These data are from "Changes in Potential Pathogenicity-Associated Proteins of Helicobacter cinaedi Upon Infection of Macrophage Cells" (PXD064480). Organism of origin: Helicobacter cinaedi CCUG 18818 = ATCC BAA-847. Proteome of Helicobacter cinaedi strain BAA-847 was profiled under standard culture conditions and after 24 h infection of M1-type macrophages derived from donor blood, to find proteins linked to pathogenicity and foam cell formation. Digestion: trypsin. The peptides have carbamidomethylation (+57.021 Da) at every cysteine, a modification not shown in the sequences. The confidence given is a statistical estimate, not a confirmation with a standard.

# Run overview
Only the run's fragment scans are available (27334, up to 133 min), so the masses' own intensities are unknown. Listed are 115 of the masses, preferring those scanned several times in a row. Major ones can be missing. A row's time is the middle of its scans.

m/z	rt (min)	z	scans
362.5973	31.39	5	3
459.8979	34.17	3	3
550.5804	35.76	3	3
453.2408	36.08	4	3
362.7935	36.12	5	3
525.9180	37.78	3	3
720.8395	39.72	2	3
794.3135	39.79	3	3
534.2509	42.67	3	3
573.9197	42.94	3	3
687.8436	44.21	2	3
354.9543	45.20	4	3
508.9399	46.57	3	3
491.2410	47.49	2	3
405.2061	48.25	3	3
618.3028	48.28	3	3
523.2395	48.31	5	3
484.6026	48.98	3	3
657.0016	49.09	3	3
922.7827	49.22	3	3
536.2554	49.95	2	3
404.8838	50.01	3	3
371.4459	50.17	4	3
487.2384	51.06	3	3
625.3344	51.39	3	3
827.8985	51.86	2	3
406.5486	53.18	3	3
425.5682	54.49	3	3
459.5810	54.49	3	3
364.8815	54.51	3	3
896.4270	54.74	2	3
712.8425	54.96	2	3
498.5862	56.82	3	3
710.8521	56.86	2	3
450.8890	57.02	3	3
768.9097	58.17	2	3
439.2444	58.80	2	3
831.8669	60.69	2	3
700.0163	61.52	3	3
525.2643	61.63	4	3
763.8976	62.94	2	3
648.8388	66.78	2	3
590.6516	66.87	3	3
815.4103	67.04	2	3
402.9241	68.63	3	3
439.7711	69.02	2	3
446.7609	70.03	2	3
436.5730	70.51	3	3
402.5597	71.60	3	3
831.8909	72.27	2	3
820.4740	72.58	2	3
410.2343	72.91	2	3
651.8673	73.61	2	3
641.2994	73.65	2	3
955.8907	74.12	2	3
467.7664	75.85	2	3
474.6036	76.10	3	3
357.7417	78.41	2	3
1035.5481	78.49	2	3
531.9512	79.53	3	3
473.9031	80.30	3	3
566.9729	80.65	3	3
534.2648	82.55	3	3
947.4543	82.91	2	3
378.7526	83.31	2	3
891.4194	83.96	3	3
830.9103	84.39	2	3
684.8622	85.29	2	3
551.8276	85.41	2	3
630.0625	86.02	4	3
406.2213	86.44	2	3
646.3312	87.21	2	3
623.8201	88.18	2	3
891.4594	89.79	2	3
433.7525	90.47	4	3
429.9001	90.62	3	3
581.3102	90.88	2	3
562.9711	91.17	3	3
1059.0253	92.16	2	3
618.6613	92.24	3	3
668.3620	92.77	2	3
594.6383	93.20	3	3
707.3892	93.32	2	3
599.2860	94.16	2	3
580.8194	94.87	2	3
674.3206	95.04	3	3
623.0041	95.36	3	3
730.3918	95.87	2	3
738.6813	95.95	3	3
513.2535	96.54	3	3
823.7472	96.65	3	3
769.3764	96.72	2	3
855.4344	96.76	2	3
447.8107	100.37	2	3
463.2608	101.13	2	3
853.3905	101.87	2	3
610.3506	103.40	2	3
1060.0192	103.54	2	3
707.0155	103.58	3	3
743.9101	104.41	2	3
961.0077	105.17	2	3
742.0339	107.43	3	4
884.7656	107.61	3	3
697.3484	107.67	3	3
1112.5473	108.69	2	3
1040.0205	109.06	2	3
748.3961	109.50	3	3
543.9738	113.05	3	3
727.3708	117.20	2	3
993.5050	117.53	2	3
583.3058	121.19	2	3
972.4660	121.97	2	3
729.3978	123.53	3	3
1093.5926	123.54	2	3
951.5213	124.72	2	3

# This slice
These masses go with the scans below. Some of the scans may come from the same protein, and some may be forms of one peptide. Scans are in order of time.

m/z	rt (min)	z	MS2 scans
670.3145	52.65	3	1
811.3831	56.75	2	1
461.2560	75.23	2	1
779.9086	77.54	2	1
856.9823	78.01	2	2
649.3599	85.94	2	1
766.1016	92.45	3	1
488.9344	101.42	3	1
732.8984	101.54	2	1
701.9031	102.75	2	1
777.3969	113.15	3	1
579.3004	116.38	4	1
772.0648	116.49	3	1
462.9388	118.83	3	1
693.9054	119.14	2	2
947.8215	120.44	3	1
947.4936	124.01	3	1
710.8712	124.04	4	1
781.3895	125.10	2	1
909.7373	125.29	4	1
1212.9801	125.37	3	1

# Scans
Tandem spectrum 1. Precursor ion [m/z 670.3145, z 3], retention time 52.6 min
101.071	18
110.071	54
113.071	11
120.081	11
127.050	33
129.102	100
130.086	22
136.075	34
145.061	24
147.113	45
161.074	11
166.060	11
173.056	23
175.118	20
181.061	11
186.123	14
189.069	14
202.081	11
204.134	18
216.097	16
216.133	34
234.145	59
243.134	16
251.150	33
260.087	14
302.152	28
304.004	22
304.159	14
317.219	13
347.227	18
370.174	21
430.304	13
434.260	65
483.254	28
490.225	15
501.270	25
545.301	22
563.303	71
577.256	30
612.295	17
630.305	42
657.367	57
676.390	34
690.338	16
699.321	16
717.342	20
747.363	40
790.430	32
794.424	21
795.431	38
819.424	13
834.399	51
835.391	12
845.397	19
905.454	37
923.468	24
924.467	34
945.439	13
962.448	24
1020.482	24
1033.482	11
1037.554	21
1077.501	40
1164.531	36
Call: GDSKIESQSGDDNLESLSK
Assignment confidence: high
Protein: Chaperone protein ClpB (clpA, A0AAI8MLV8)
Assignments:
101.071  immonium Q
129.102  y(1)-H2O
130.086  y(1)-NH3
145.061  a(2)
147.113  y(1)
173.056  b(2)
216.097  internal-SQ
216.133  y(2)-H2O
234.145  y(2)
243.134  internal-IE
260.087  b(3)
347.227  y(3)
370.174  b(4)-H2O
434.260  y(4)
483.254  b(5)-H2O
501.270  b(5)
563.303  y(5)
612.295  b(6)-H2O
630.305  b(6)
676.390  y(6)
699.321  b(7)-H2O
717.342  b(7)
790.430  y(7)
845.397  b(8)
905.454  y(8)
1020.482  y(9)
1077.501  y(10)
1164.531  y(11)

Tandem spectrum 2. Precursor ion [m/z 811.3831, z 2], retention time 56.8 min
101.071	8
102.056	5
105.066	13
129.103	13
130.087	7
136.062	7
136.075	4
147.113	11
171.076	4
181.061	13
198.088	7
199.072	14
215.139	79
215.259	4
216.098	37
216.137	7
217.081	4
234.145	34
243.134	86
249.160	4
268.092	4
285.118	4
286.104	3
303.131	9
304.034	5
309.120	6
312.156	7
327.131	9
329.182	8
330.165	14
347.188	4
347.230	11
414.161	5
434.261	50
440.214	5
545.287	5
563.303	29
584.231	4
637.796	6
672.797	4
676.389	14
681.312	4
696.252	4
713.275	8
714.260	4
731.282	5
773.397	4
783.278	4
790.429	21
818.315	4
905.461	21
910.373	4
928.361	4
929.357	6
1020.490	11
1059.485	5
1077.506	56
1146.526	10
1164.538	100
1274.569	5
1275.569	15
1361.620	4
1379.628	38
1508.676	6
Relative to scan 1, this peptide measures about 387.17 Da lighter. Shared peaks include that scan's y(4), y(5), y(6), y(7), y(8), y(9), y(10) and y(11). Moved by the same mass: that scan's b(6) to 243.134 (b(2) here), b(7) to 330.165 (b(3) here).
Call: IESQSGDDNLESLSK
Assignment confidence: high
Protein: Chaperone protein ClpB (clpA, A0AAI8MLV8)
Assignments:
101.071  immonium Q
102.056  immonium E
129.103  y(1)-H2O
130.087  y(1)-NH3
147.113  y(1)
198.088  internal-SQ-H2O
199.072  internal-ES-H2O
215.139  a(2)
216.098  internal-SQ
216.137  y(2)-H2O
217.081  internal-ES
234.145  y(2)
243.134  b(2)
285.118  internal-SQS-H2O
303.131  internal-SQS
312.156  b(3)-H2O
330.165  b(3)
347.230  y(3)
434.261  y(4)
440.214  b(4)-H2O
563.303  y(5)
637.796  y(12)-H2O++
676.389  y(6)
681.312  y(13)-H2O++
773.397  y(7)-NH3
790.429  y(7)
905.461  y(8)
928.361  b(9)-H2O
929.357  b(9)-NH3
1020.490  y(9)
1077.506  y(10)
1146.526  y(11)-H2O
1164.538  y(11)
1275.569  y(12)-NH3
1361.620  y(13)-H2O
1379.628  y(13)
1508.676  y(14)

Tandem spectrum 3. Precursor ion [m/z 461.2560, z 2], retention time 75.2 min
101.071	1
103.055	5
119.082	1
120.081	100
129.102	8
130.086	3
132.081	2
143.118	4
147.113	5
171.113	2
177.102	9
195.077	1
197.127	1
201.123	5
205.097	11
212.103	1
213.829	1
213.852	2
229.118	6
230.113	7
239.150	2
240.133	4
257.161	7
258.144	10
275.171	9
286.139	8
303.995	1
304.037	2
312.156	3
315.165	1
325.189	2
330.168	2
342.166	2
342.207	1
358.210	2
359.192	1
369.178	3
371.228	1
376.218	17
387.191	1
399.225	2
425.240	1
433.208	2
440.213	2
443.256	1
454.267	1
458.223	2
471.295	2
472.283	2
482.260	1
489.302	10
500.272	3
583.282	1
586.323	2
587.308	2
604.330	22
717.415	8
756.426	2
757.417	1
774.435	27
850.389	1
Call: FGIDLTQK
Assignment confidence: high
Protein: Chaperone protein ClpB (clpA, A0AAI8MLV8)
Assignments:
101.071  immonium Q
120.081  immonium F
129.102  y(1)-H2O
130.086  y(1)-NH3
143.118  internal-GI-CO
147.113  y(1)
171.113  internal-GI
177.102  a(2)
201.123  internal-ID-CO
205.097  b(2)
212.103  internal-TQ-H2O
229.118  internal-ID
230.113  internal-TQ
257.161  y(2)-H2O
258.144  y(2)-NH3
275.171  y(2)
286.139  internal-GID
312.156  internal-DLT-H2O
330.168  internal-DLT
358.210  y(3)-H2O
359.192  y(3)-NH3
376.218  y(3)
399.225  internal-GIDL
433.208  b(4)
458.223  internal-DLTQ
471.295  y(4)-H2O
489.302  y(4)
586.323  y(5)-H2O
587.308  y(5)-NH3
604.330  y(5)
717.415  y(6)
756.426  y(7)-H2O
774.435  y(7)

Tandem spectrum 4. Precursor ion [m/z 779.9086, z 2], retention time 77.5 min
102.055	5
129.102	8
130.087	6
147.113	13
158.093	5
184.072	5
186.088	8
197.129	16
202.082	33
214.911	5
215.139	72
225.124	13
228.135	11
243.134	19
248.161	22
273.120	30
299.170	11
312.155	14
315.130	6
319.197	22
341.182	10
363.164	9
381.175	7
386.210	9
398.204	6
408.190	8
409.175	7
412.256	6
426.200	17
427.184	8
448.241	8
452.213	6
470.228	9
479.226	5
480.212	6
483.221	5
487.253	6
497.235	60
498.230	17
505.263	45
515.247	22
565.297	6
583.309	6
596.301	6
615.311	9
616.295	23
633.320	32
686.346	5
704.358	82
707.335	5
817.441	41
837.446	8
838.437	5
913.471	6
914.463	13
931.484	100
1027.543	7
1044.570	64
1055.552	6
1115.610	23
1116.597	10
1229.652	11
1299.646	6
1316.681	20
Call: ELSNALNLAQGEATK
Assignment confidence: high
Protein: Chaperone protein ClpB (clpA, A0AAI8MLV8)
Assignments:
102.055  a(1)
129.102  y(1)-H2O
130.087  y(1)-NH3
147.113  y(1)
158.093  internal-NA-CO
184.072  internal-SN-H2O
186.088  internal-NA
202.082  internal-SN
215.139  a(2)
225.124  b(2)-H2O
228.135  internal-LN
243.134  b(2)
248.161  y(2)
273.120  internal-SNA
299.170  internal-NAL
312.155  b(3)-H2O
315.130  internal-QGE
319.197  y(3)
412.256  internal-ALNL
426.200  b(4)-H2O
427.184  b(4)-NH3
448.241  y(4)
487.253  y(5)-H2O
497.235  b(5)-H2O
505.263  y(5)
515.247  b(5)
615.311  y(6)-H2O
616.295  y(6)-NH3
633.320  y(6)
686.346  y(7)-H2O
704.358  y(7)
817.441  y(8)
837.446  b(8)-H2O
838.437  b(8)-NH3
913.471  y(9)-H2O
914.463  y(9)-NH3
931.484  y(9)
1027.543  y(10)-NH3
1044.570  y(10)
1115.610  y(11)
1229.652  y(12)
1299.646  y(13)-NH3
1316.681  y(13)

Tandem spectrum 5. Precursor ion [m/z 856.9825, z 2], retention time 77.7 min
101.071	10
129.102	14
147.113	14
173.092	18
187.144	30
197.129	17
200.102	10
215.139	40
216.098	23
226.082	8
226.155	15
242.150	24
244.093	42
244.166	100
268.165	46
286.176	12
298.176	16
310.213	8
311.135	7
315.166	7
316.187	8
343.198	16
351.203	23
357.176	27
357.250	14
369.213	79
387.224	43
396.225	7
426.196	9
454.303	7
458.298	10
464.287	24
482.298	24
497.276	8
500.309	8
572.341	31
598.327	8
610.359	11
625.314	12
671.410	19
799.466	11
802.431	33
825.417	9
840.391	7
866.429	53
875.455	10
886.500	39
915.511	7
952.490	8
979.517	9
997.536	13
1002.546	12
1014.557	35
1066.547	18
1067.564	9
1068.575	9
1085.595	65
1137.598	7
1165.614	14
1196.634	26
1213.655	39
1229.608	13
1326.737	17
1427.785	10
Call: ATITLQAQSQVNTLPK
Assignment confidence: high
Protein: Chaperone protein ClpB (clpA, A0AAI8MLV8)
Assignments:
101.071  immonium Q
129.102  y(1)-H2O
147.113  y(1)
173.092  b(2)
187.144  internal-TI-CO
197.129  internal-TI-H2O
200.102  internal-QA
215.139  internal-TI
216.098  internal-QS
226.155  y(2)-H2O
242.150  internal-LQ
244.166  y(2)
268.165  b(3)-H2O
286.176  b(3)
298.176  internal-TIT-H2O
315.166  internal-SQV
316.187  internal-TIT
343.198  internal-TLQ
357.250  y(3)
369.213  b(4)-H2O
387.224  b(4)
458.298  y(4)
482.298  b(5)-H2O
500.309  b(5)
572.341  y(5)
598.327  y(11)-H2O++
610.359  b(6)-H2O
671.410  y(6)
799.466  y(7)
886.500  y(8)
997.536  y(9)-NH3
1014.557  y(9)
1068.575  y(10)-NH3
1085.595  y(10)
1196.634  y(11)-NH3
1213.655  y(11)
1326.737  y(12)
1427.785  y(13)
Further peaks fit a co-eluting peptide: NELQYSLPSSTM(ox)VTK, 2+, precursor 857.42. Ions: b(2) 244.093, b(3) 357.176, y(8) 866.429, y(9) 979.517, y(10) 1066.547, y(11) 1229.608

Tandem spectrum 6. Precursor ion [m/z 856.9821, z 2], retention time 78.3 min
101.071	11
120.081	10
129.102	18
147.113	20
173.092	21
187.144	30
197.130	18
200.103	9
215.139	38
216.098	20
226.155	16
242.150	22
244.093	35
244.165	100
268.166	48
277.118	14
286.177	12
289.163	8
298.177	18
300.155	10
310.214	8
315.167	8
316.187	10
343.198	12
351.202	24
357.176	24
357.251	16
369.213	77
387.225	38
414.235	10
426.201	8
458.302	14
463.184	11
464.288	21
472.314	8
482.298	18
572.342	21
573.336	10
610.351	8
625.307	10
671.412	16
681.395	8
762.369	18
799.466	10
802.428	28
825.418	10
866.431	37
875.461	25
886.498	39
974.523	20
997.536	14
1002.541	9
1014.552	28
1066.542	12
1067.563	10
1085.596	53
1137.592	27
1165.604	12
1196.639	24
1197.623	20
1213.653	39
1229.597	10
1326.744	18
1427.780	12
The same precursor as scan 5. The peaks in common include that scan's y(6), y(7), y(8), y(9), y(10), y(11), y(12) and y(13).
Call: ATITLQAQSQVNTLPK
Assignment confidence: high
Protein: Chaperone protein ClpB (clpA, A0AAI8MLV8)
Assignments:
101.071  immonium Q
129.102  y(1)-H2O
147.113  y(1)
173.092  b(2)
187.144  internal-TI-CO
197.130  internal-TI-H2O
200.103  internal-QA
215.139  internal-TI
216.098  internal-QS
226.155  y(2)-H2O
242.150  internal-LQ
244.165  y(2)
268.166  b(3)-H2O
286.177  b(3)
298.177  internal-TIT-H2O
315.167  internal-SQV
316.187  internal-TIT
343.198  internal-TLQ
357.251  y(3)
369.213  b(4)-H2O
387.225  b(4)
414.235  internal-TLQA
458.302  y(4)
482.298  b(5)-H2O
572.342  y(5)
610.351  b(6)-H2O
671.412  y(6)
681.395  b(7)-H2O
799.466  y(7)
886.498  y(8)
997.536  y(9)-NH3
1014.552  y(9)
1085.596  y(10)
1196.639  y(11)-NH3
1213.653  y(11)
1326.744  y(12)
1427.780  y(13)
Further peaks fit a co-eluting peptide: FEGEIYVLSKEEGGR, 2+, precursor 856.93. Ions: b(2) 277.118, y(3) 289.163, b(4) 463.184, y(8) 875.461, y(9) 974.523, y(10) 1137.592

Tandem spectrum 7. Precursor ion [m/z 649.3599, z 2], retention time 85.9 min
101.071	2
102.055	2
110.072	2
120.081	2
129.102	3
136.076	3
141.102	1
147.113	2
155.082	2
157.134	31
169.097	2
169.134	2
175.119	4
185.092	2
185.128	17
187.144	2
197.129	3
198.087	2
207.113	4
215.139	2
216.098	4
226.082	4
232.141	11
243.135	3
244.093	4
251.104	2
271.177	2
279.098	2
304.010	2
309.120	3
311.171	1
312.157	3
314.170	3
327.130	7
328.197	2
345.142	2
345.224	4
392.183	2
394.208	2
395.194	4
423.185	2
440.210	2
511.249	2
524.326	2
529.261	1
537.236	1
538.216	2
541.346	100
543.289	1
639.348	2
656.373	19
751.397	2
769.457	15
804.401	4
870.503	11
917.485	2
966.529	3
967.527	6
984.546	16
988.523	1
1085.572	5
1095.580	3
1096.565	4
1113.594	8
Call: ALENTLDPVIGR
Assignment confidence: high
Protein: Chaperone protein ClpB (clpA, A0AAI8MLV8)
Assignments:
102.055  immonium E
157.134  a(2)
169.134  internal-PV-CO
175.119  y(1)
185.128  b(2)
187.144  internal-TL-CO
197.129  internal-PV
198.087  internal-NT-H2O
215.139  internal-TL
216.098  internal-NT
226.082  internal-EN-H2O
232.141  y(2)
243.135  internal-LE
244.093  internal-EN
312.157  internal-DPV
314.170  b(3)
327.130  internal-ENT-H2O
328.197  y(3)-NH3
345.142  internal-ENT
345.224  y(3)
511.249  b(5)-H2O
529.261  b(5)
541.346  y(5)
639.348  y(6)-NH3
656.373  y(6)
769.457  y(7)
870.503  y(8)
966.529  y(9)-H2O
967.527  y(9)-NH3
984.546  y(9)
1095.580  y(10)-H2O
1096.565  y(10)-NH3
1113.594  y(10)
Further peaks fit a co-eluting peptide: ATQVDYLAPAIGTSHGAFK, 3+, precursor 649.67. Ions: y(1) 147.113, y(8) 804.401, y(9) 917.485, y(10) 988.523, y(11) 1085.572

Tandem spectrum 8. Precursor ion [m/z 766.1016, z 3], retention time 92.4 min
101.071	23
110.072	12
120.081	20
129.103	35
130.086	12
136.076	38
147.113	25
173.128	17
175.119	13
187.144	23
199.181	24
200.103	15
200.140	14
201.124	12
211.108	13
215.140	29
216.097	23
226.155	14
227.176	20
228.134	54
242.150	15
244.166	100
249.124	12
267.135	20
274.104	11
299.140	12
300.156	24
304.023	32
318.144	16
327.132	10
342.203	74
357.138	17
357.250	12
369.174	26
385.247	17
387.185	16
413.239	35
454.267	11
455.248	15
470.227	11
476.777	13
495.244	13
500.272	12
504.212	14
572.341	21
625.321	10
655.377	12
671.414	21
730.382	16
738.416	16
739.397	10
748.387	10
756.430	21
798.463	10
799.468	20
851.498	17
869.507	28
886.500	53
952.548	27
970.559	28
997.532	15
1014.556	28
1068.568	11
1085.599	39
Against scan 5, this peptide measures about 583.33 Da heavier. Shared peaks include scan 5's y(2), y(3), y(5), y(6), y(7), y(8), y(9) and y(10). Shifted by that mass: that scan's b(2) to 756.430 (b(7) here), b(3) to 869.507 (b(8) here), b(4) to 970.559 (b(9) here).
Call: LNIDKATITLQAQSQVNTLPK
Assignment confidence: high
Protein: Chaperone protein ClpB (clpA, A0AAI8MLV8)
Assignments:
101.071  immonium Q
129.103  y(1)-H2O
130.086  y(1)-NH3
147.113  y(1)
187.144  internal-TI-CO
200.103  internal-QA
200.140  a(2)
211.108  b(2)-NH3
215.140  internal-TI
216.097  internal-QS
226.155  y(2)-H2O
228.134  b(2)
242.150  internal-LQ
244.166  y(2)
357.250  y(3)
476.777  b(9)-H2O++
572.341  y(5)
655.377  b(6)
671.414  y(6)
738.416  b(7)-H2O
739.397  b(7)-NH3
756.430  b(7)
799.468  y(7)
851.498  b(8)-H2O
869.507  b(8)
886.500  y(8)
952.548  b(9)-H2O
970.559  b(9)
997.532  y(9)-NH3
1014.556  y(9)
1068.568  y(10)-NH3
1085.599  y(10)

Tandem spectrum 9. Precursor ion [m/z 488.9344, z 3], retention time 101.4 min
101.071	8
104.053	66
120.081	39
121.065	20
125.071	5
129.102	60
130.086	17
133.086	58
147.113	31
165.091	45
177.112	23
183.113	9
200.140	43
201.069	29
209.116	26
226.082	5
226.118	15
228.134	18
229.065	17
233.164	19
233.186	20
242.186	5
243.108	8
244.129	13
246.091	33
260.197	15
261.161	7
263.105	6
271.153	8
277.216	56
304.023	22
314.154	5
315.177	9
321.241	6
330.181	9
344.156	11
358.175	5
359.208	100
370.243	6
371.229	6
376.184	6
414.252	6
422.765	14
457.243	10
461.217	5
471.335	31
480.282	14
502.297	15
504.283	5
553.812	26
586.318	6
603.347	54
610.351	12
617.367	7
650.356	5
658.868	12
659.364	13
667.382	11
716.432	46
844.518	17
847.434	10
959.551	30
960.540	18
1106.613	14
Call: MNLFDKLTNQLK
Assignment confidence: high
Protein: Chaperone protein ClpB (clpA, A0AAI8MLV8)
Assignments:
101.071  immonium Q
104.053  immonium M
120.081  immonium F
129.102  y(1)-H2O
130.086  y(1)-NH3
147.113  y(1)
229.065  b(2)-NH3
242.186  y(2)-H2O
246.091  b(2)
260.197  y(2)
344.156  internal-TNQ
370.243  y(3)-H2O
371.229  y(3)-NH3
376.184  internal-LFD
414.252  y(7)-NH3++
422.765  y(7)++
457.243  internal-LTNQ
480.282  y(8)++
502.297  y(4)
504.283  internal-LFDK
553.812  y(9)++
586.318  y(5)-NH3
603.347  y(5)
610.351  y(10)++
658.868  y(11)-NH3++
659.364  y(11)-NH3++ isotope
667.382  y(11)++
716.432  y(6)
844.518  y(7)
959.551  y(8)
1106.613  y(9)

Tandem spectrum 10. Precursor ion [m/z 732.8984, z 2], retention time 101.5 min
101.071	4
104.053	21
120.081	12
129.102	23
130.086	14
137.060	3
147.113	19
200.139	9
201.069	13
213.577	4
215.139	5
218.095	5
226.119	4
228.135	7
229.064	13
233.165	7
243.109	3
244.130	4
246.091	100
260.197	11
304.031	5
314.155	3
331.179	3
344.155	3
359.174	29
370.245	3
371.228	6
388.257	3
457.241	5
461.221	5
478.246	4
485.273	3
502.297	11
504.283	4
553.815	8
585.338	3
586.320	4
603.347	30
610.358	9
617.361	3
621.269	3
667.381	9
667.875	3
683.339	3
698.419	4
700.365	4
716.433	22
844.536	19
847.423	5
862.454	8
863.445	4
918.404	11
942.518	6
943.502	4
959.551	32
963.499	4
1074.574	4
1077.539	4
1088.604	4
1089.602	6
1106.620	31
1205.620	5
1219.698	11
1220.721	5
The same neutral mass as scan 9, in a different charge state and at about the same time. The peaks in common include scan 9's y(5), y(6), y(7), y(8), y(9), y(9)++, y(10)++ and y(11)++.
Call: MNLFDKLTNQLK
Assignment confidence: high
Protein: Chaperone protein ClpB (clpA, A0AAI8MLV8)
Assignments:
101.071  immonium Q
104.053  immonium M
120.081  immonium F
129.102  y(1)-H2O
130.086  y(1)-NH3
147.113  y(1)
200.139  internal-NL-CO
215.139  internal-LT
218.095  a(2)
228.135  internal-NL
229.064  b(2)-NH3
243.109  internal-NQ
244.130  internal-DK
246.091  b(2)
260.197  y(2)
331.179  a(3)
344.155  internal-TNQ
359.174  b(3)
370.245  y(3)-H2O
371.228  y(3)-NH3
388.257  y(3)
457.241  internal-LTNQ
485.273  y(4)-NH3
502.297  y(4)
504.283  internal-LFDK
553.815  y(9)++
585.338  y(5)-H2O
586.320  y(5)-NH3
603.347  y(5)
610.358  y(10)++
621.269  b(5)
667.381  y(11)++
698.419  y(6)-H2O
716.433  y(6)
844.536  y(7)
862.454  b(7)
942.518  y(8)-NH3
959.551  y(8)
963.499  b(8)
1077.539  b(9)
1088.604  y(9)-H2O
1089.602  y(9)-NH3
1106.620  y(9)
1219.698  y(10)

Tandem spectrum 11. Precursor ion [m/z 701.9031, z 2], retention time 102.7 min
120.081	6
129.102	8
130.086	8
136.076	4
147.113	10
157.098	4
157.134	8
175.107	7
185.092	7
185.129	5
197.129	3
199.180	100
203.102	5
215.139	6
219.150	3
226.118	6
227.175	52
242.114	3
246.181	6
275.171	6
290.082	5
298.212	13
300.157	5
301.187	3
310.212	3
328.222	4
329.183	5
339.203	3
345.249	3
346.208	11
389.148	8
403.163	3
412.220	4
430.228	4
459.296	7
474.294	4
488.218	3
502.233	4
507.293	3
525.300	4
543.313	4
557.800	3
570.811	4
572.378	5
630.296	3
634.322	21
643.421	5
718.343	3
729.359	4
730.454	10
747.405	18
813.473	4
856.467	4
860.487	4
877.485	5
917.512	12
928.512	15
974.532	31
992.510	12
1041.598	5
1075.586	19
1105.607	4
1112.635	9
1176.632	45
Call: LIALDM(ox)SALIAGAK
Assignment confidence: high
Protein: Chaperone protein ClpB (clpA, A0AAI8MLV8)
Assignments:
129.102  y(1)-H2O
130.086  y(1)-NH3
147.113  y(1)
157.134  internal-IA-CO
185.129  internal-IA
199.180  a(2)
227.175  b(2)
275.171  y(3)
298.212  b(3)
300.157  internal-ALD
329.183  y(4)-NH3
346.208  y(4)
459.296  y(5)
572.378  y(6)
643.421  y(7)
730.454  y(8)
877.485  y(9)
928.512  y(10)-CH4SO
992.510  y(10)
1041.598  y(11)-CH4SO
1105.607  y(11)
1112.635  y(12)-CH4SO
1176.632  y(12)
Further peaks fit a co-eluting peptide: IITTGGLICEVVK, 2+, precursor 701.90. Ions: y(2) 246.181, b(3) 328.222, y(3) 345.249, y(4) 474.294, b(6) 543.313, y(5) 634.322, y(6) 747.405, y(8) 917.512, y(9) 974.532, y(10) 1075.586

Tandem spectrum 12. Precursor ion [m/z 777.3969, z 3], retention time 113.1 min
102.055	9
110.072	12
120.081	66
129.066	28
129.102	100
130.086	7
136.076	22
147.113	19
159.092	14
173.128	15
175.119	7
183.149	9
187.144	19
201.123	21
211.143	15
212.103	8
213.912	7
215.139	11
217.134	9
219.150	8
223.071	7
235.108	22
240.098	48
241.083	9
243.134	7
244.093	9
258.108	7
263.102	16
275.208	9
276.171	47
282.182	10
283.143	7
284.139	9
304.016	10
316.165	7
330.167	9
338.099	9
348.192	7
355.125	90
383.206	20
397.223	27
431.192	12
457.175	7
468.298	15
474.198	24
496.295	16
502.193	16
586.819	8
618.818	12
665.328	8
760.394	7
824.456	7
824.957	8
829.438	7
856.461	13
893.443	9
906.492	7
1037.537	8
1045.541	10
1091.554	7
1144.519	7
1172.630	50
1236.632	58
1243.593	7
Call: EQDFVSIFKPFVDM(ox)NELKK
Assignment confidence: fairly high
Protein: Chaperone protein ClpB (clpA, A0AAI8MLV8)
Assignments:
102.055  a(1)
120.081  immonium F
129.102  y(1)-H2O
130.086  y(1)-NH3
147.113  y(1)
240.098  b(2)-H2O
241.083  b(2)-NH3
258.108  b(2)
275.208  y(2)
348.192  internal-SIF
355.125  b(3)-H2O
502.193  b(4)-H2O
586.819  y(10)-CH4SO++
618.818  y(10)++
824.456  y(14)-CH4SO++
824.957  y(14)-CH4SO++ isotope
829.438  y(7)-CH4SO
856.461  y(14)++
893.443  y(7)
1172.630  y(10)-CH4SO
1236.632  y(10)

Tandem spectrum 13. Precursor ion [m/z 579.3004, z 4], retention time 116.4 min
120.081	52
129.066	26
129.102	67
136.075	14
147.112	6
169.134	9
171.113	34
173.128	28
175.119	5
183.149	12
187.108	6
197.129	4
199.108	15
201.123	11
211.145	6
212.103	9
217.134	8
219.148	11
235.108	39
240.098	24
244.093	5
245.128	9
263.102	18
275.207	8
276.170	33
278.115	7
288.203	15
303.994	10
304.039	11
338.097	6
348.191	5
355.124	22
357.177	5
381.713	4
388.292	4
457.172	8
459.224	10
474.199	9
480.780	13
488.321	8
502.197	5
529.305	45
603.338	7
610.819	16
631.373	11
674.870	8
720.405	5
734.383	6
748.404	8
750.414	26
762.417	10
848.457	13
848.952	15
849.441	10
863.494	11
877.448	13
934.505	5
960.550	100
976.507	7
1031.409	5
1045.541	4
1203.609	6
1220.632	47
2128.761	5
Relative to scan 12, this peptide measures about 16.00 Da lighter. The peaks in common include that scan's y(1) and y(2). Moved by the same mass, divided by the ion's charge: scan 12's y(7) to 877.448, y(10) to 1220.632, y(10)++ to 610.819, y(14)++ to 848.457.
Call: EQDFVSIFKPFVDMNELKK
Assignment confidence: high
Protein: Chaperone protein ClpB (clpA, A0AAI8MLV8)
Assignments:
120.081  immonium F
129.102  y(1)-H2O
147.112  y(1)
240.098  b(2)-H2O
275.207  y(2)
348.191  internal-SIF
355.124  b(3)-H2O
357.177  internal-NEL
381.713  y(6)++
388.292  y(3)
459.224  internal-PFVD
502.197  b(4)-H2O
610.819  y(10)++
631.373  y(5)
674.870  y(11)++
748.404  y(12)++
762.417  y(6)
848.457  y(14)++
848.952  y(14)++ isotope
877.448  y(7)
976.507  y(8)
1203.609  y(10)-NH3
1220.632  y(10)
Further peaks fit a co-eluting peptide: TPPIFDLLSR, 2+, precursor 579.83. Ions: y(1) 175.119, b(2) 199.108, y(4) 488.321, y(6) 750.414, y(7) 863.494, y(8) 960.550

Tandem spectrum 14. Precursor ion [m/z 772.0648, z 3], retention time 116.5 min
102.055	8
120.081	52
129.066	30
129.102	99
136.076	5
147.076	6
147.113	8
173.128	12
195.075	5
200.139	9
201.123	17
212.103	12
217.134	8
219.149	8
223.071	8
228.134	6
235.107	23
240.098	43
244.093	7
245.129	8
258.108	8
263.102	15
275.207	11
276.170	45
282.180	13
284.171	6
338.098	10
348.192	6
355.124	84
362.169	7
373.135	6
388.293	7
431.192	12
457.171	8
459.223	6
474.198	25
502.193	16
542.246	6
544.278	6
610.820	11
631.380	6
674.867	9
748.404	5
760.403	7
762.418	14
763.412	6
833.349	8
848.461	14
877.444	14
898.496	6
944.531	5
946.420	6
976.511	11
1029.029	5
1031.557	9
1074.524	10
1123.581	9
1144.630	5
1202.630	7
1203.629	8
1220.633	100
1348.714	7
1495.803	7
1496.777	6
Same neutral mass as scan 13, in a different charge state and at about the same time. Recurring here: scan 13's y(6), y(7), y(8), y(10), y(10)++, y(11)++, y(12)++ and y(14)++.
Call: EQDFVSIFKPFVDMNELKK
Assignment confidence: high
Protein: Chaperone protein ClpB (clpA, A0AAI8MLV8)
Assignments:
102.055  a(1)
120.081  immonium F
129.102  y(1)-H2O
147.113  y(1)
173.128  internal-SI-CO
201.123  internal-SI
217.134  internal-PF-CO
235.107  internal-DF-CO
240.098  b(2)-H2O
244.093  internal-QD
245.129  internal-PF
258.108  b(2)
263.102  internal-DF
275.207  y(2)
276.170  internal-FK
348.192  internal-SIF
355.124  b(3)-H2O
362.169  internal-DFV
373.135  b(3)
388.293  y(3)
459.223  internal-PFVD
502.193  b(4)-H2O
610.820  y(10)++
631.380  y(5)
674.867  y(11)++
748.404  y(12)++
762.418  y(6)
848.461  y(14)++
877.444  y(7)
976.511  y(8)
1123.581  y(9)
1202.630  y(10)-H2O
1203.629  y(10)-H2O isotope
1220.633  y(10)
1495.803  y(12)

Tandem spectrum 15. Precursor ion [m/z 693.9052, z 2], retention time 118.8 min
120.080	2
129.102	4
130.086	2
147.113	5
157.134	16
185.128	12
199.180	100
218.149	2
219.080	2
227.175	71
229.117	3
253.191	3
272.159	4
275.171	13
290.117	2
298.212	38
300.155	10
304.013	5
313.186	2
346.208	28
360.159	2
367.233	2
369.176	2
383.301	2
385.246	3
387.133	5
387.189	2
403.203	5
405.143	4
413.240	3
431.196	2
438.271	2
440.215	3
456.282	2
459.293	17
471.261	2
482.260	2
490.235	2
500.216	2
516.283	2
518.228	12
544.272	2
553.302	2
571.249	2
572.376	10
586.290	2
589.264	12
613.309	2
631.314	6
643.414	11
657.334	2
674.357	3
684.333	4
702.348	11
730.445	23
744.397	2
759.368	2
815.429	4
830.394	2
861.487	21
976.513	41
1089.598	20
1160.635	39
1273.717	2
Relative to scan 11, this peptide measures about 16.00 Da lighter. Recurring here: that scan's b(3), y(1), y(3), y(4), y(5), y(6), y(7) and y(8). Moved by the same mass: that scan's y(9) to 861.487, y(10) to 976.513, y(11) to 1089.598, y(12) to 1160.635.
Call: LIALDMSALIAGAK
Assignment confidence: high
Protein: Chaperone protein ClpB (clpA, A0AAI8MLV8)
Assignments:
129.102  y(1)-H2O
130.086  y(1)-NH3
147.113  y(1)
157.134  internal-IA-CO
185.128  internal-IA
199.180  a(2)
218.149  y(2)
219.080  internal-MS
227.175  b(2)
229.117  internal-LD
272.159  internal-SAL
275.171  y(3)
290.117  internal-MSA
298.212  b(3)
300.155  internal-ALD
313.186  internal-IAGA
346.208  y(4)
360.159  internal-LDM
385.246  internal-SALI
403.203  internal-MSAL
405.143  internal-DMSA
413.240  internal-IALD
431.196  internal-ALDM
459.293  y(5)
572.376  y(6)
643.414  y(7)
730.445  y(8)
744.397  b(7)
815.429  b(8)
861.487  y(9)
976.513  y(10)
1089.598  y(11)
1160.635  y(12)
1273.717  y(13)

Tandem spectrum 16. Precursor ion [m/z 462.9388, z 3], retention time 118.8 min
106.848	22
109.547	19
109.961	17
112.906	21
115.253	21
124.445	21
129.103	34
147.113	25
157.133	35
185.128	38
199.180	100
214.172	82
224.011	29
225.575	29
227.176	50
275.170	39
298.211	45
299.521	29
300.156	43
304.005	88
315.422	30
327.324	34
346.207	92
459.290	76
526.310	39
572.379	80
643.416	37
Same neutral mass as scan 15, at another charge and at about the same time. Shared peaks include scan 15's b(2), b(3), y(1), y(3), y(4), y(5), y(6) and y(7).
Call: LIALDMSALIAGAK
Assignment confidence: high
Protein: Chaperone protein ClpB (clpA, A0AAI8MLV8)
Assignments:
129.103  y(1)-H2O
147.113  y(1)
157.133  internal-IA-CO
185.128  internal-IA
199.180  a(2)
227.176  b(2)
275.170  y(3)
298.211  b(3)
300.156  internal-ALD
346.207  y(4)
459.290  y(5)
572.379  y(6)
643.416  y(7)

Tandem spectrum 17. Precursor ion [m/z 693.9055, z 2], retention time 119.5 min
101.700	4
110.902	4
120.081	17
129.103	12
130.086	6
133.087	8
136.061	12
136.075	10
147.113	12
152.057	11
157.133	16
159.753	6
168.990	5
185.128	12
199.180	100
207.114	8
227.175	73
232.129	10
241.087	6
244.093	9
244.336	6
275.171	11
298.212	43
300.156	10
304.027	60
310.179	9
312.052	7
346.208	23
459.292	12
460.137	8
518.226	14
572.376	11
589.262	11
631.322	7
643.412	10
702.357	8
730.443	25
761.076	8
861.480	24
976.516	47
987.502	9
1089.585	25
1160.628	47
Same precursor as scan 15. The peaks in common include that scan's y(5), y(6), y(7), y(8), y(9), y(10), y(11) and y(12).
Call: LIALDMSALIAGAK
Assignment confidence: high
Protein: Chaperone protein ClpB (clpA, A0AAI8MLV8)
Assignments:
129.103  y(1)-H2O
130.086  y(1)-NH3
147.113  y(1)
157.133  internal-IA-CO
185.128  internal-IA
199.180  a(2)
227.175  b(2)
275.171  y(3)
298.212  b(3)
300.156  internal-ALD
346.208  y(4)
459.292  y(5)
572.376  y(6)
643.412  y(7)
730.443  y(8)
861.480  y(9)
976.516  y(10)
1089.585  y(11)
1160.628  y(12)

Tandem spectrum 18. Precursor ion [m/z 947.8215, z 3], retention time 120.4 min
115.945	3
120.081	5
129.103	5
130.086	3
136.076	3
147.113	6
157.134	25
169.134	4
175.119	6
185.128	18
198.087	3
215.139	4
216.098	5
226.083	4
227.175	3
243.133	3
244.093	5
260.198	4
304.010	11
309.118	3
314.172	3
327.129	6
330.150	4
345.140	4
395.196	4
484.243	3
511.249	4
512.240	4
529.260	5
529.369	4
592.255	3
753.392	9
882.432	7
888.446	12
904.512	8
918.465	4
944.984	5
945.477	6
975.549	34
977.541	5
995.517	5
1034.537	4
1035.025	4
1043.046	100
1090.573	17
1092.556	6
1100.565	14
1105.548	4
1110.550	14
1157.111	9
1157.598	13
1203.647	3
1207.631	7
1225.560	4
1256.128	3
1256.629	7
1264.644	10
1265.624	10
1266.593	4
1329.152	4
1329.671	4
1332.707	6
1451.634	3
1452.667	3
Against scan 7, this peptide measures about 1543.74 Da heavier. The peaks in common include scan 7's b(2), b(3), b(5) and y(1).
Call: ALENTLDPVIGRDDEIN(deam)AMMQILIR
Assignment confidence: high
Protein: Chaperone protein ClpB (clpA, A0AAI8MLV8)
Assignments:
157.134  a(2)
175.119  y(1)
185.128  b(2)
198.087  internal-NT-H2O
215.139  internal-TL
216.098  internal-NT
226.083  internal-EN-H2O
227.175  internal-IL
243.133  internal-LE
244.093  internal-EN
314.172  b(3)
327.129  internal-ENT-H2O
345.140  internal-ENT
511.249  b(5)-H2O
512.240  b(5)-NH3
529.260  b(5)
888.446  y(15)++
904.512  y(7)
944.984  y(16)++
945.477  y(16)++ isotope
975.549  y(8)
1034.537  y(18)-NH3++
1043.046  y(18)++
1090.573  y(9)
1100.565  y(19)++
1157.111  y(20)++
1203.647  y(10)
1207.631  y(21)++
1256.128  y(22)-NH3++
1256.629  y(22)-NH3++ isotope
1264.644  y(22)++
1329.152  y(23)++
1332.707  y(11)

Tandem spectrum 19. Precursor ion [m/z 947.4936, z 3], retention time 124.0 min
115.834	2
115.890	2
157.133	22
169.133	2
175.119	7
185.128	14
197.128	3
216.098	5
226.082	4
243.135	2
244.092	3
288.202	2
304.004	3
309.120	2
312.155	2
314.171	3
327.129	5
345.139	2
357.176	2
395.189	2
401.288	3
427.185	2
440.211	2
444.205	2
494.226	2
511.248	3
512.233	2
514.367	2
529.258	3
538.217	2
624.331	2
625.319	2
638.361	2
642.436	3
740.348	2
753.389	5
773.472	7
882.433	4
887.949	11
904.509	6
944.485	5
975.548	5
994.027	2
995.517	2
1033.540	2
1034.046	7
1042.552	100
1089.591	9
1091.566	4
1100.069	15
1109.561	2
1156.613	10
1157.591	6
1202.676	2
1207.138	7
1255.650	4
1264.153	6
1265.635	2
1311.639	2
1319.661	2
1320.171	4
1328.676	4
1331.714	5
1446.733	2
Against scan 18, the neutral mass is about 0.98 Da lighter. The peaks in common include scan 18's b(2), b(3), b(5), y(1), y(7) and y(8). Moved by the same mass, divided by the ion's charge: scan 18's y(9) to 1089.591, y(10) to 1202.676, y(11) to 1331.714, y(15)++ to 887.949, y(16)++ to 944.485.
Call: ALENTLDPVIGRDDEINAMMQILIR
Assignment confidence: high
Protein: Chaperone protein ClpB (clpA, A0AAI8MLV8)
Assignments:
157.133  a(2)
169.133  internal-PV-CO
175.119  y(1)
185.128  b(2)
197.128  internal-PV
216.098  internal-NT
226.082  internal-EN-H2O
243.135  internal-LE
244.092  internal-EN
288.202  y(2)
312.155  internal-DPV
314.171  b(3)
327.129  internal-ENT-H2O
345.139  internal-ENT
357.176  internal-LEN
401.288  y(3)
511.248  b(5)-H2O
512.233  b(5)-NH3
514.367  y(4)
529.258  b(5)
624.331  b(6)-H2O
625.319  b(6)-NH3
638.361  internal-PVIGRD
642.436  y(5)
740.348  b(7)-NH3
773.472  y(6)
887.949  y(15)++
904.509  y(7)
944.485  y(16)++
975.548  y(8)
994.027  y(17)++
1033.540  y(18)-H2O++
1034.046  y(18)-NH3++
1042.552  y(18)++
1089.591  y(9)
1100.069  y(19)++
1156.613  y(20)++
1202.676  y(10)
1207.138  y(21)++
1255.650  y(22)-NH3++
1264.153  y(22)++
1319.661  y(23)-H2O++
1320.171  y(23)-NH3++
1328.676  y(23)++
1331.714  y(11)
1446.733  y(12)

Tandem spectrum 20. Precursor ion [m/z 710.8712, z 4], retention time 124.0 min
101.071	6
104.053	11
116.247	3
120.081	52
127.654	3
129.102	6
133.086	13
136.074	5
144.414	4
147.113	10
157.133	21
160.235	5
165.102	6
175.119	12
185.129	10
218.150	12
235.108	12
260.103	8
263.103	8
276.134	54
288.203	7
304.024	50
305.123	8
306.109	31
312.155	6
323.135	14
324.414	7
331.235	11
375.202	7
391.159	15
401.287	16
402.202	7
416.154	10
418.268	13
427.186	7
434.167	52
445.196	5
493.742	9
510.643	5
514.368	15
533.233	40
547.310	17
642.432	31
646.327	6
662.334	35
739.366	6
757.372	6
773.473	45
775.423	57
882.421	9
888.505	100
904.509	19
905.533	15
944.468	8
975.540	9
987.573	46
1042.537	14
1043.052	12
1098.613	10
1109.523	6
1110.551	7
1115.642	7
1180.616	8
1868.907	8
The same neutral mass as scan 19, in a different charge state and at about the same time. Recurring here: that scan's y(2), y(3), y(4), y(5), y(6), y(7), y(8) and y(18)++.
Call: ALENTLDPVIGRDDEINAMMQILIR
Assignment confidence: fairly high
Protein: Chaperone protein ClpB (clpA, A0AAI8MLV8)
Assignments:
101.071  immonium Q
104.053  immonium M
157.133  a(2)
175.119  y(1)
185.129  b(2)
288.203  y(2)
312.155  internal-DPV
401.287  y(3)
514.368  y(4)
642.432  y(5)
739.366  b(7)-H2O
757.372  b(7)
773.473  y(6)
904.509  y(7)
975.540  y(8)
1042.537  y(18)++

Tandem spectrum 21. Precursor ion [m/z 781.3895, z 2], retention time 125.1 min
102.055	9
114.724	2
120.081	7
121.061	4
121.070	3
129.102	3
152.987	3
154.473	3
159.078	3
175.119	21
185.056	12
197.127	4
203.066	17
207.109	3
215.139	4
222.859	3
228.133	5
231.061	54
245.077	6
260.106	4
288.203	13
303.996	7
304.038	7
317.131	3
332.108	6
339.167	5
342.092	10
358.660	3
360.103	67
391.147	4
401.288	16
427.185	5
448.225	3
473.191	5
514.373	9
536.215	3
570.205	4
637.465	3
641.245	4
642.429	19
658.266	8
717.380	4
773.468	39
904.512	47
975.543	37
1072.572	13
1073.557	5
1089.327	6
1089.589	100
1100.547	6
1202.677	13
Against scan 20, the neutral mass is about 1278.69 Da lighter. Recurring here: scan 20's y(1), y(2), y(3), y(4), y(5), y(6), y(7) and y(8).
Call: DDEINAMMQILIR
Assignment confidence: high
Protein: Chaperone protein ClpB (clpA, A0AAI8MLV8)
Assignments:
102.055  immonium E
175.119  y(1)
203.066  a(2)
228.133  internal-IN
231.061  b(2)
245.077  internal-DE
260.106  internal-MQ
288.203  y(2)
332.108  a(3)
342.092  b(3)-H2O
360.103  b(3)
391.147  internal-MMQ
401.288  y(3)
473.191  b(4)
514.373  y(4)
570.205  b(5)-NH3
641.245  b(6)-NH3
642.429  y(5)
658.266  b(6)
773.468  y(6)
904.512  y(7)
975.543  y(8)
1072.572  y(9)-NH3
1089.589  y(9)
1202.677  y(10)

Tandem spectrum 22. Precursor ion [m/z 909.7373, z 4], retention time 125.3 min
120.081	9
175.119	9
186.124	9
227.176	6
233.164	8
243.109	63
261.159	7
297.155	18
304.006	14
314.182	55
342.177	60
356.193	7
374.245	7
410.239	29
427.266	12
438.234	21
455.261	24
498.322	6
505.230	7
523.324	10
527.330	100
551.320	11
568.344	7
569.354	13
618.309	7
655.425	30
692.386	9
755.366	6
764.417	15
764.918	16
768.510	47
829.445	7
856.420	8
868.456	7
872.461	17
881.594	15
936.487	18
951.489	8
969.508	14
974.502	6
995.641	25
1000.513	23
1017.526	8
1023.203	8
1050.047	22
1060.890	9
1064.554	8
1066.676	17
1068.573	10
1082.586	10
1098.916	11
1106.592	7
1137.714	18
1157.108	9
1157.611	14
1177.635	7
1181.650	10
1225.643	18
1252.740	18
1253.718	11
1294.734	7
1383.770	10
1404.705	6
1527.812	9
Call: AGNVILFIDEIHTIVGAGASEGSMDAANILKPALAR as its M+1 isotope
Assignment confidence: high
Protein: Chaperone protein ClpB (clpA, A0AAI8MLV8)
Assignments:
120.081  immonium F
175.119  y(1)
227.176  internal-IL
233.164  internal-LF-CO
243.109  b(3)
261.159  internal-LF
314.182  a(4)
342.177  b(4)
374.245  internal-ILF
427.266  a(5)
438.234  b(5)-NH3
455.261  b(5)
498.322  y(9)++
505.230  internal-FIDE
527.330  y(5)
551.320  b(6)-NH3
568.344  b(6)
569.354  y(11)++
655.425  y(6)
692.386  y(13)++
764.417  y(15)++
764.918  y(15)++ isotope
768.510  y(7)
872.461  y(17)++
881.594  y(8)
936.487  y(19)++
995.641  y(9)
1000.513  y(21)++
1023.203  y(30)+++
1050.047  y(22)++
1060.890  y(31)+++
1066.676  y(10)
1106.592  y(23)++
1137.714  y(11)
1157.108  y(24)++
1157.611  y(24)++ isotope
1225.643  y(25)++
1252.740  y(12)
1383.770  y(13)
1527.812  y(15)

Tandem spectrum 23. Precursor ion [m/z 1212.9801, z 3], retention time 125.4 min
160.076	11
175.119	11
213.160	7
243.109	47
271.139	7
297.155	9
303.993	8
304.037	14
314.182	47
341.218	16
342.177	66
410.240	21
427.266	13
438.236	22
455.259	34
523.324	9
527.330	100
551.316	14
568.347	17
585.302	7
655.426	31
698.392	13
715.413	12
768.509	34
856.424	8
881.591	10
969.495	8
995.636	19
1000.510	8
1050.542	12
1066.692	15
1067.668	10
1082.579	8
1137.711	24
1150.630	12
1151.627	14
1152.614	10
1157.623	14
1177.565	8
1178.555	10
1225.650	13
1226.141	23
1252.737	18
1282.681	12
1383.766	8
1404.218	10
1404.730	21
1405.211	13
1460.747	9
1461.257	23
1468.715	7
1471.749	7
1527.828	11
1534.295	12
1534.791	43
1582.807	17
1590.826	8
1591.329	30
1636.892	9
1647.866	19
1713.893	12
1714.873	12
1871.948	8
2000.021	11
Call: AGNVILFIDEIHTIVGAGASEGSMDAANILKPALAR as its M+2 isotope
Assignment confidence: high
Protein: Chaperone protein ClpB (clpA, A0AAI8MLV8)
Assignments:
175.119  y(1)
213.160  internal-VI
243.109  b(3)
271.139  internal-GNV
314.182  a(4)
341.218  internal-NIL
342.177  b(4)
427.266  a(5)
438.236  b(5)-NH3
455.259  b(5)
527.330  y(5)
551.316  b(6)-NH3
568.347  b(6)
655.426  y(6)
698.392  b(7)-NH3
715.413  b(7)
768.509  y(7)
881.591  y(8)
995.636  y(9)
1000.510  y(21)++
1137.711  y(11)
1225.650  y(25)++
1226.141  y(25)++ isotope
1252.737  y(12)
1383.766  y(13)
1404.218  y(28)++
1404.730  y(28)++ isotope
1460.747  y(29)++
1461.257  y(29)++ isotope
1527.828  y(15)
1534.295  y(30)++
1534.791  y(30)++ isotope
1590.826  y(31)++
1591.329  y(31)++ isotope
1871.948  y(19)
2000.021  y(21)

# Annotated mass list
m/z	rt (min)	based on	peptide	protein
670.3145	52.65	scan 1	GDSKIESQSGDDNLESLSK	clpA
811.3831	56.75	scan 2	IESQSGDDNLESLSK	clpA
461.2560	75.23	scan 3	FGIDLTQK	clpA
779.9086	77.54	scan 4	ELSNALNLAQGEATK	clpA
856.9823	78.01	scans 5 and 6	ATITLQAQSQVNTLPK	clpA
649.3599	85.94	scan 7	ALENTLDPVIGR	clpA
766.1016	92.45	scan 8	LNIDKATITLQAQSQVNTLPK	clpA
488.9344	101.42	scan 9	MNLFDKLTNQLK	clpA
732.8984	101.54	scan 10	MNLFDKLTNQLK	clpA
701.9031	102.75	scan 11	LIALDM(ox)SALIAGAK	clpA
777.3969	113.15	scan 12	EQDFVSIFKPFVDM(ox)NELKK	clpA
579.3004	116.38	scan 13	EQDFVSIFKPFVDMNELKK	clpA
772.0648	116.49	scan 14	EQDFVSIFKPFVDMNELKK	clpA
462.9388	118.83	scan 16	LIALDMSALIAGAK	clpA
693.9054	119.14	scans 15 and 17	LIALDMSALIAGAK	clpA
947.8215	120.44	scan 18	ALENTLDPVIGRDDEIN(deam)AMMQILIR	clpA
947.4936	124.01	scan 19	ALENTLDPVIGRDDEINAMMQILIR	clpA
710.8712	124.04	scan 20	ALENTLDPVIGRDDEINAMMQILIR	clpA
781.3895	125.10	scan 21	DDEINAMMQILIR	clpA
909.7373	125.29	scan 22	AGNVILFIDEIHTIVGAGASEGSMDAANILKPALAR as its M+1 isotope	clpA
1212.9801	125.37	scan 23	AGNVILFIDEIHTIVGAGASEGSMDAANILKPALAR as its M+2 isotope	clpA

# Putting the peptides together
- Scans 1, 2, 3, 4, 5, 6, 7, 8, 9, 10, 11, 12, 13, 14, 15, 16, 17, 18, 19, 20, 21, 22 and 23: 13 peptides of Chaperone protein ClpB (clpA, A0AAI8MLV8). These scans cover residues 1-12, 54-74, 88-102, 120-138, 145-196, 237-250 and 269-304 of its 861 residues.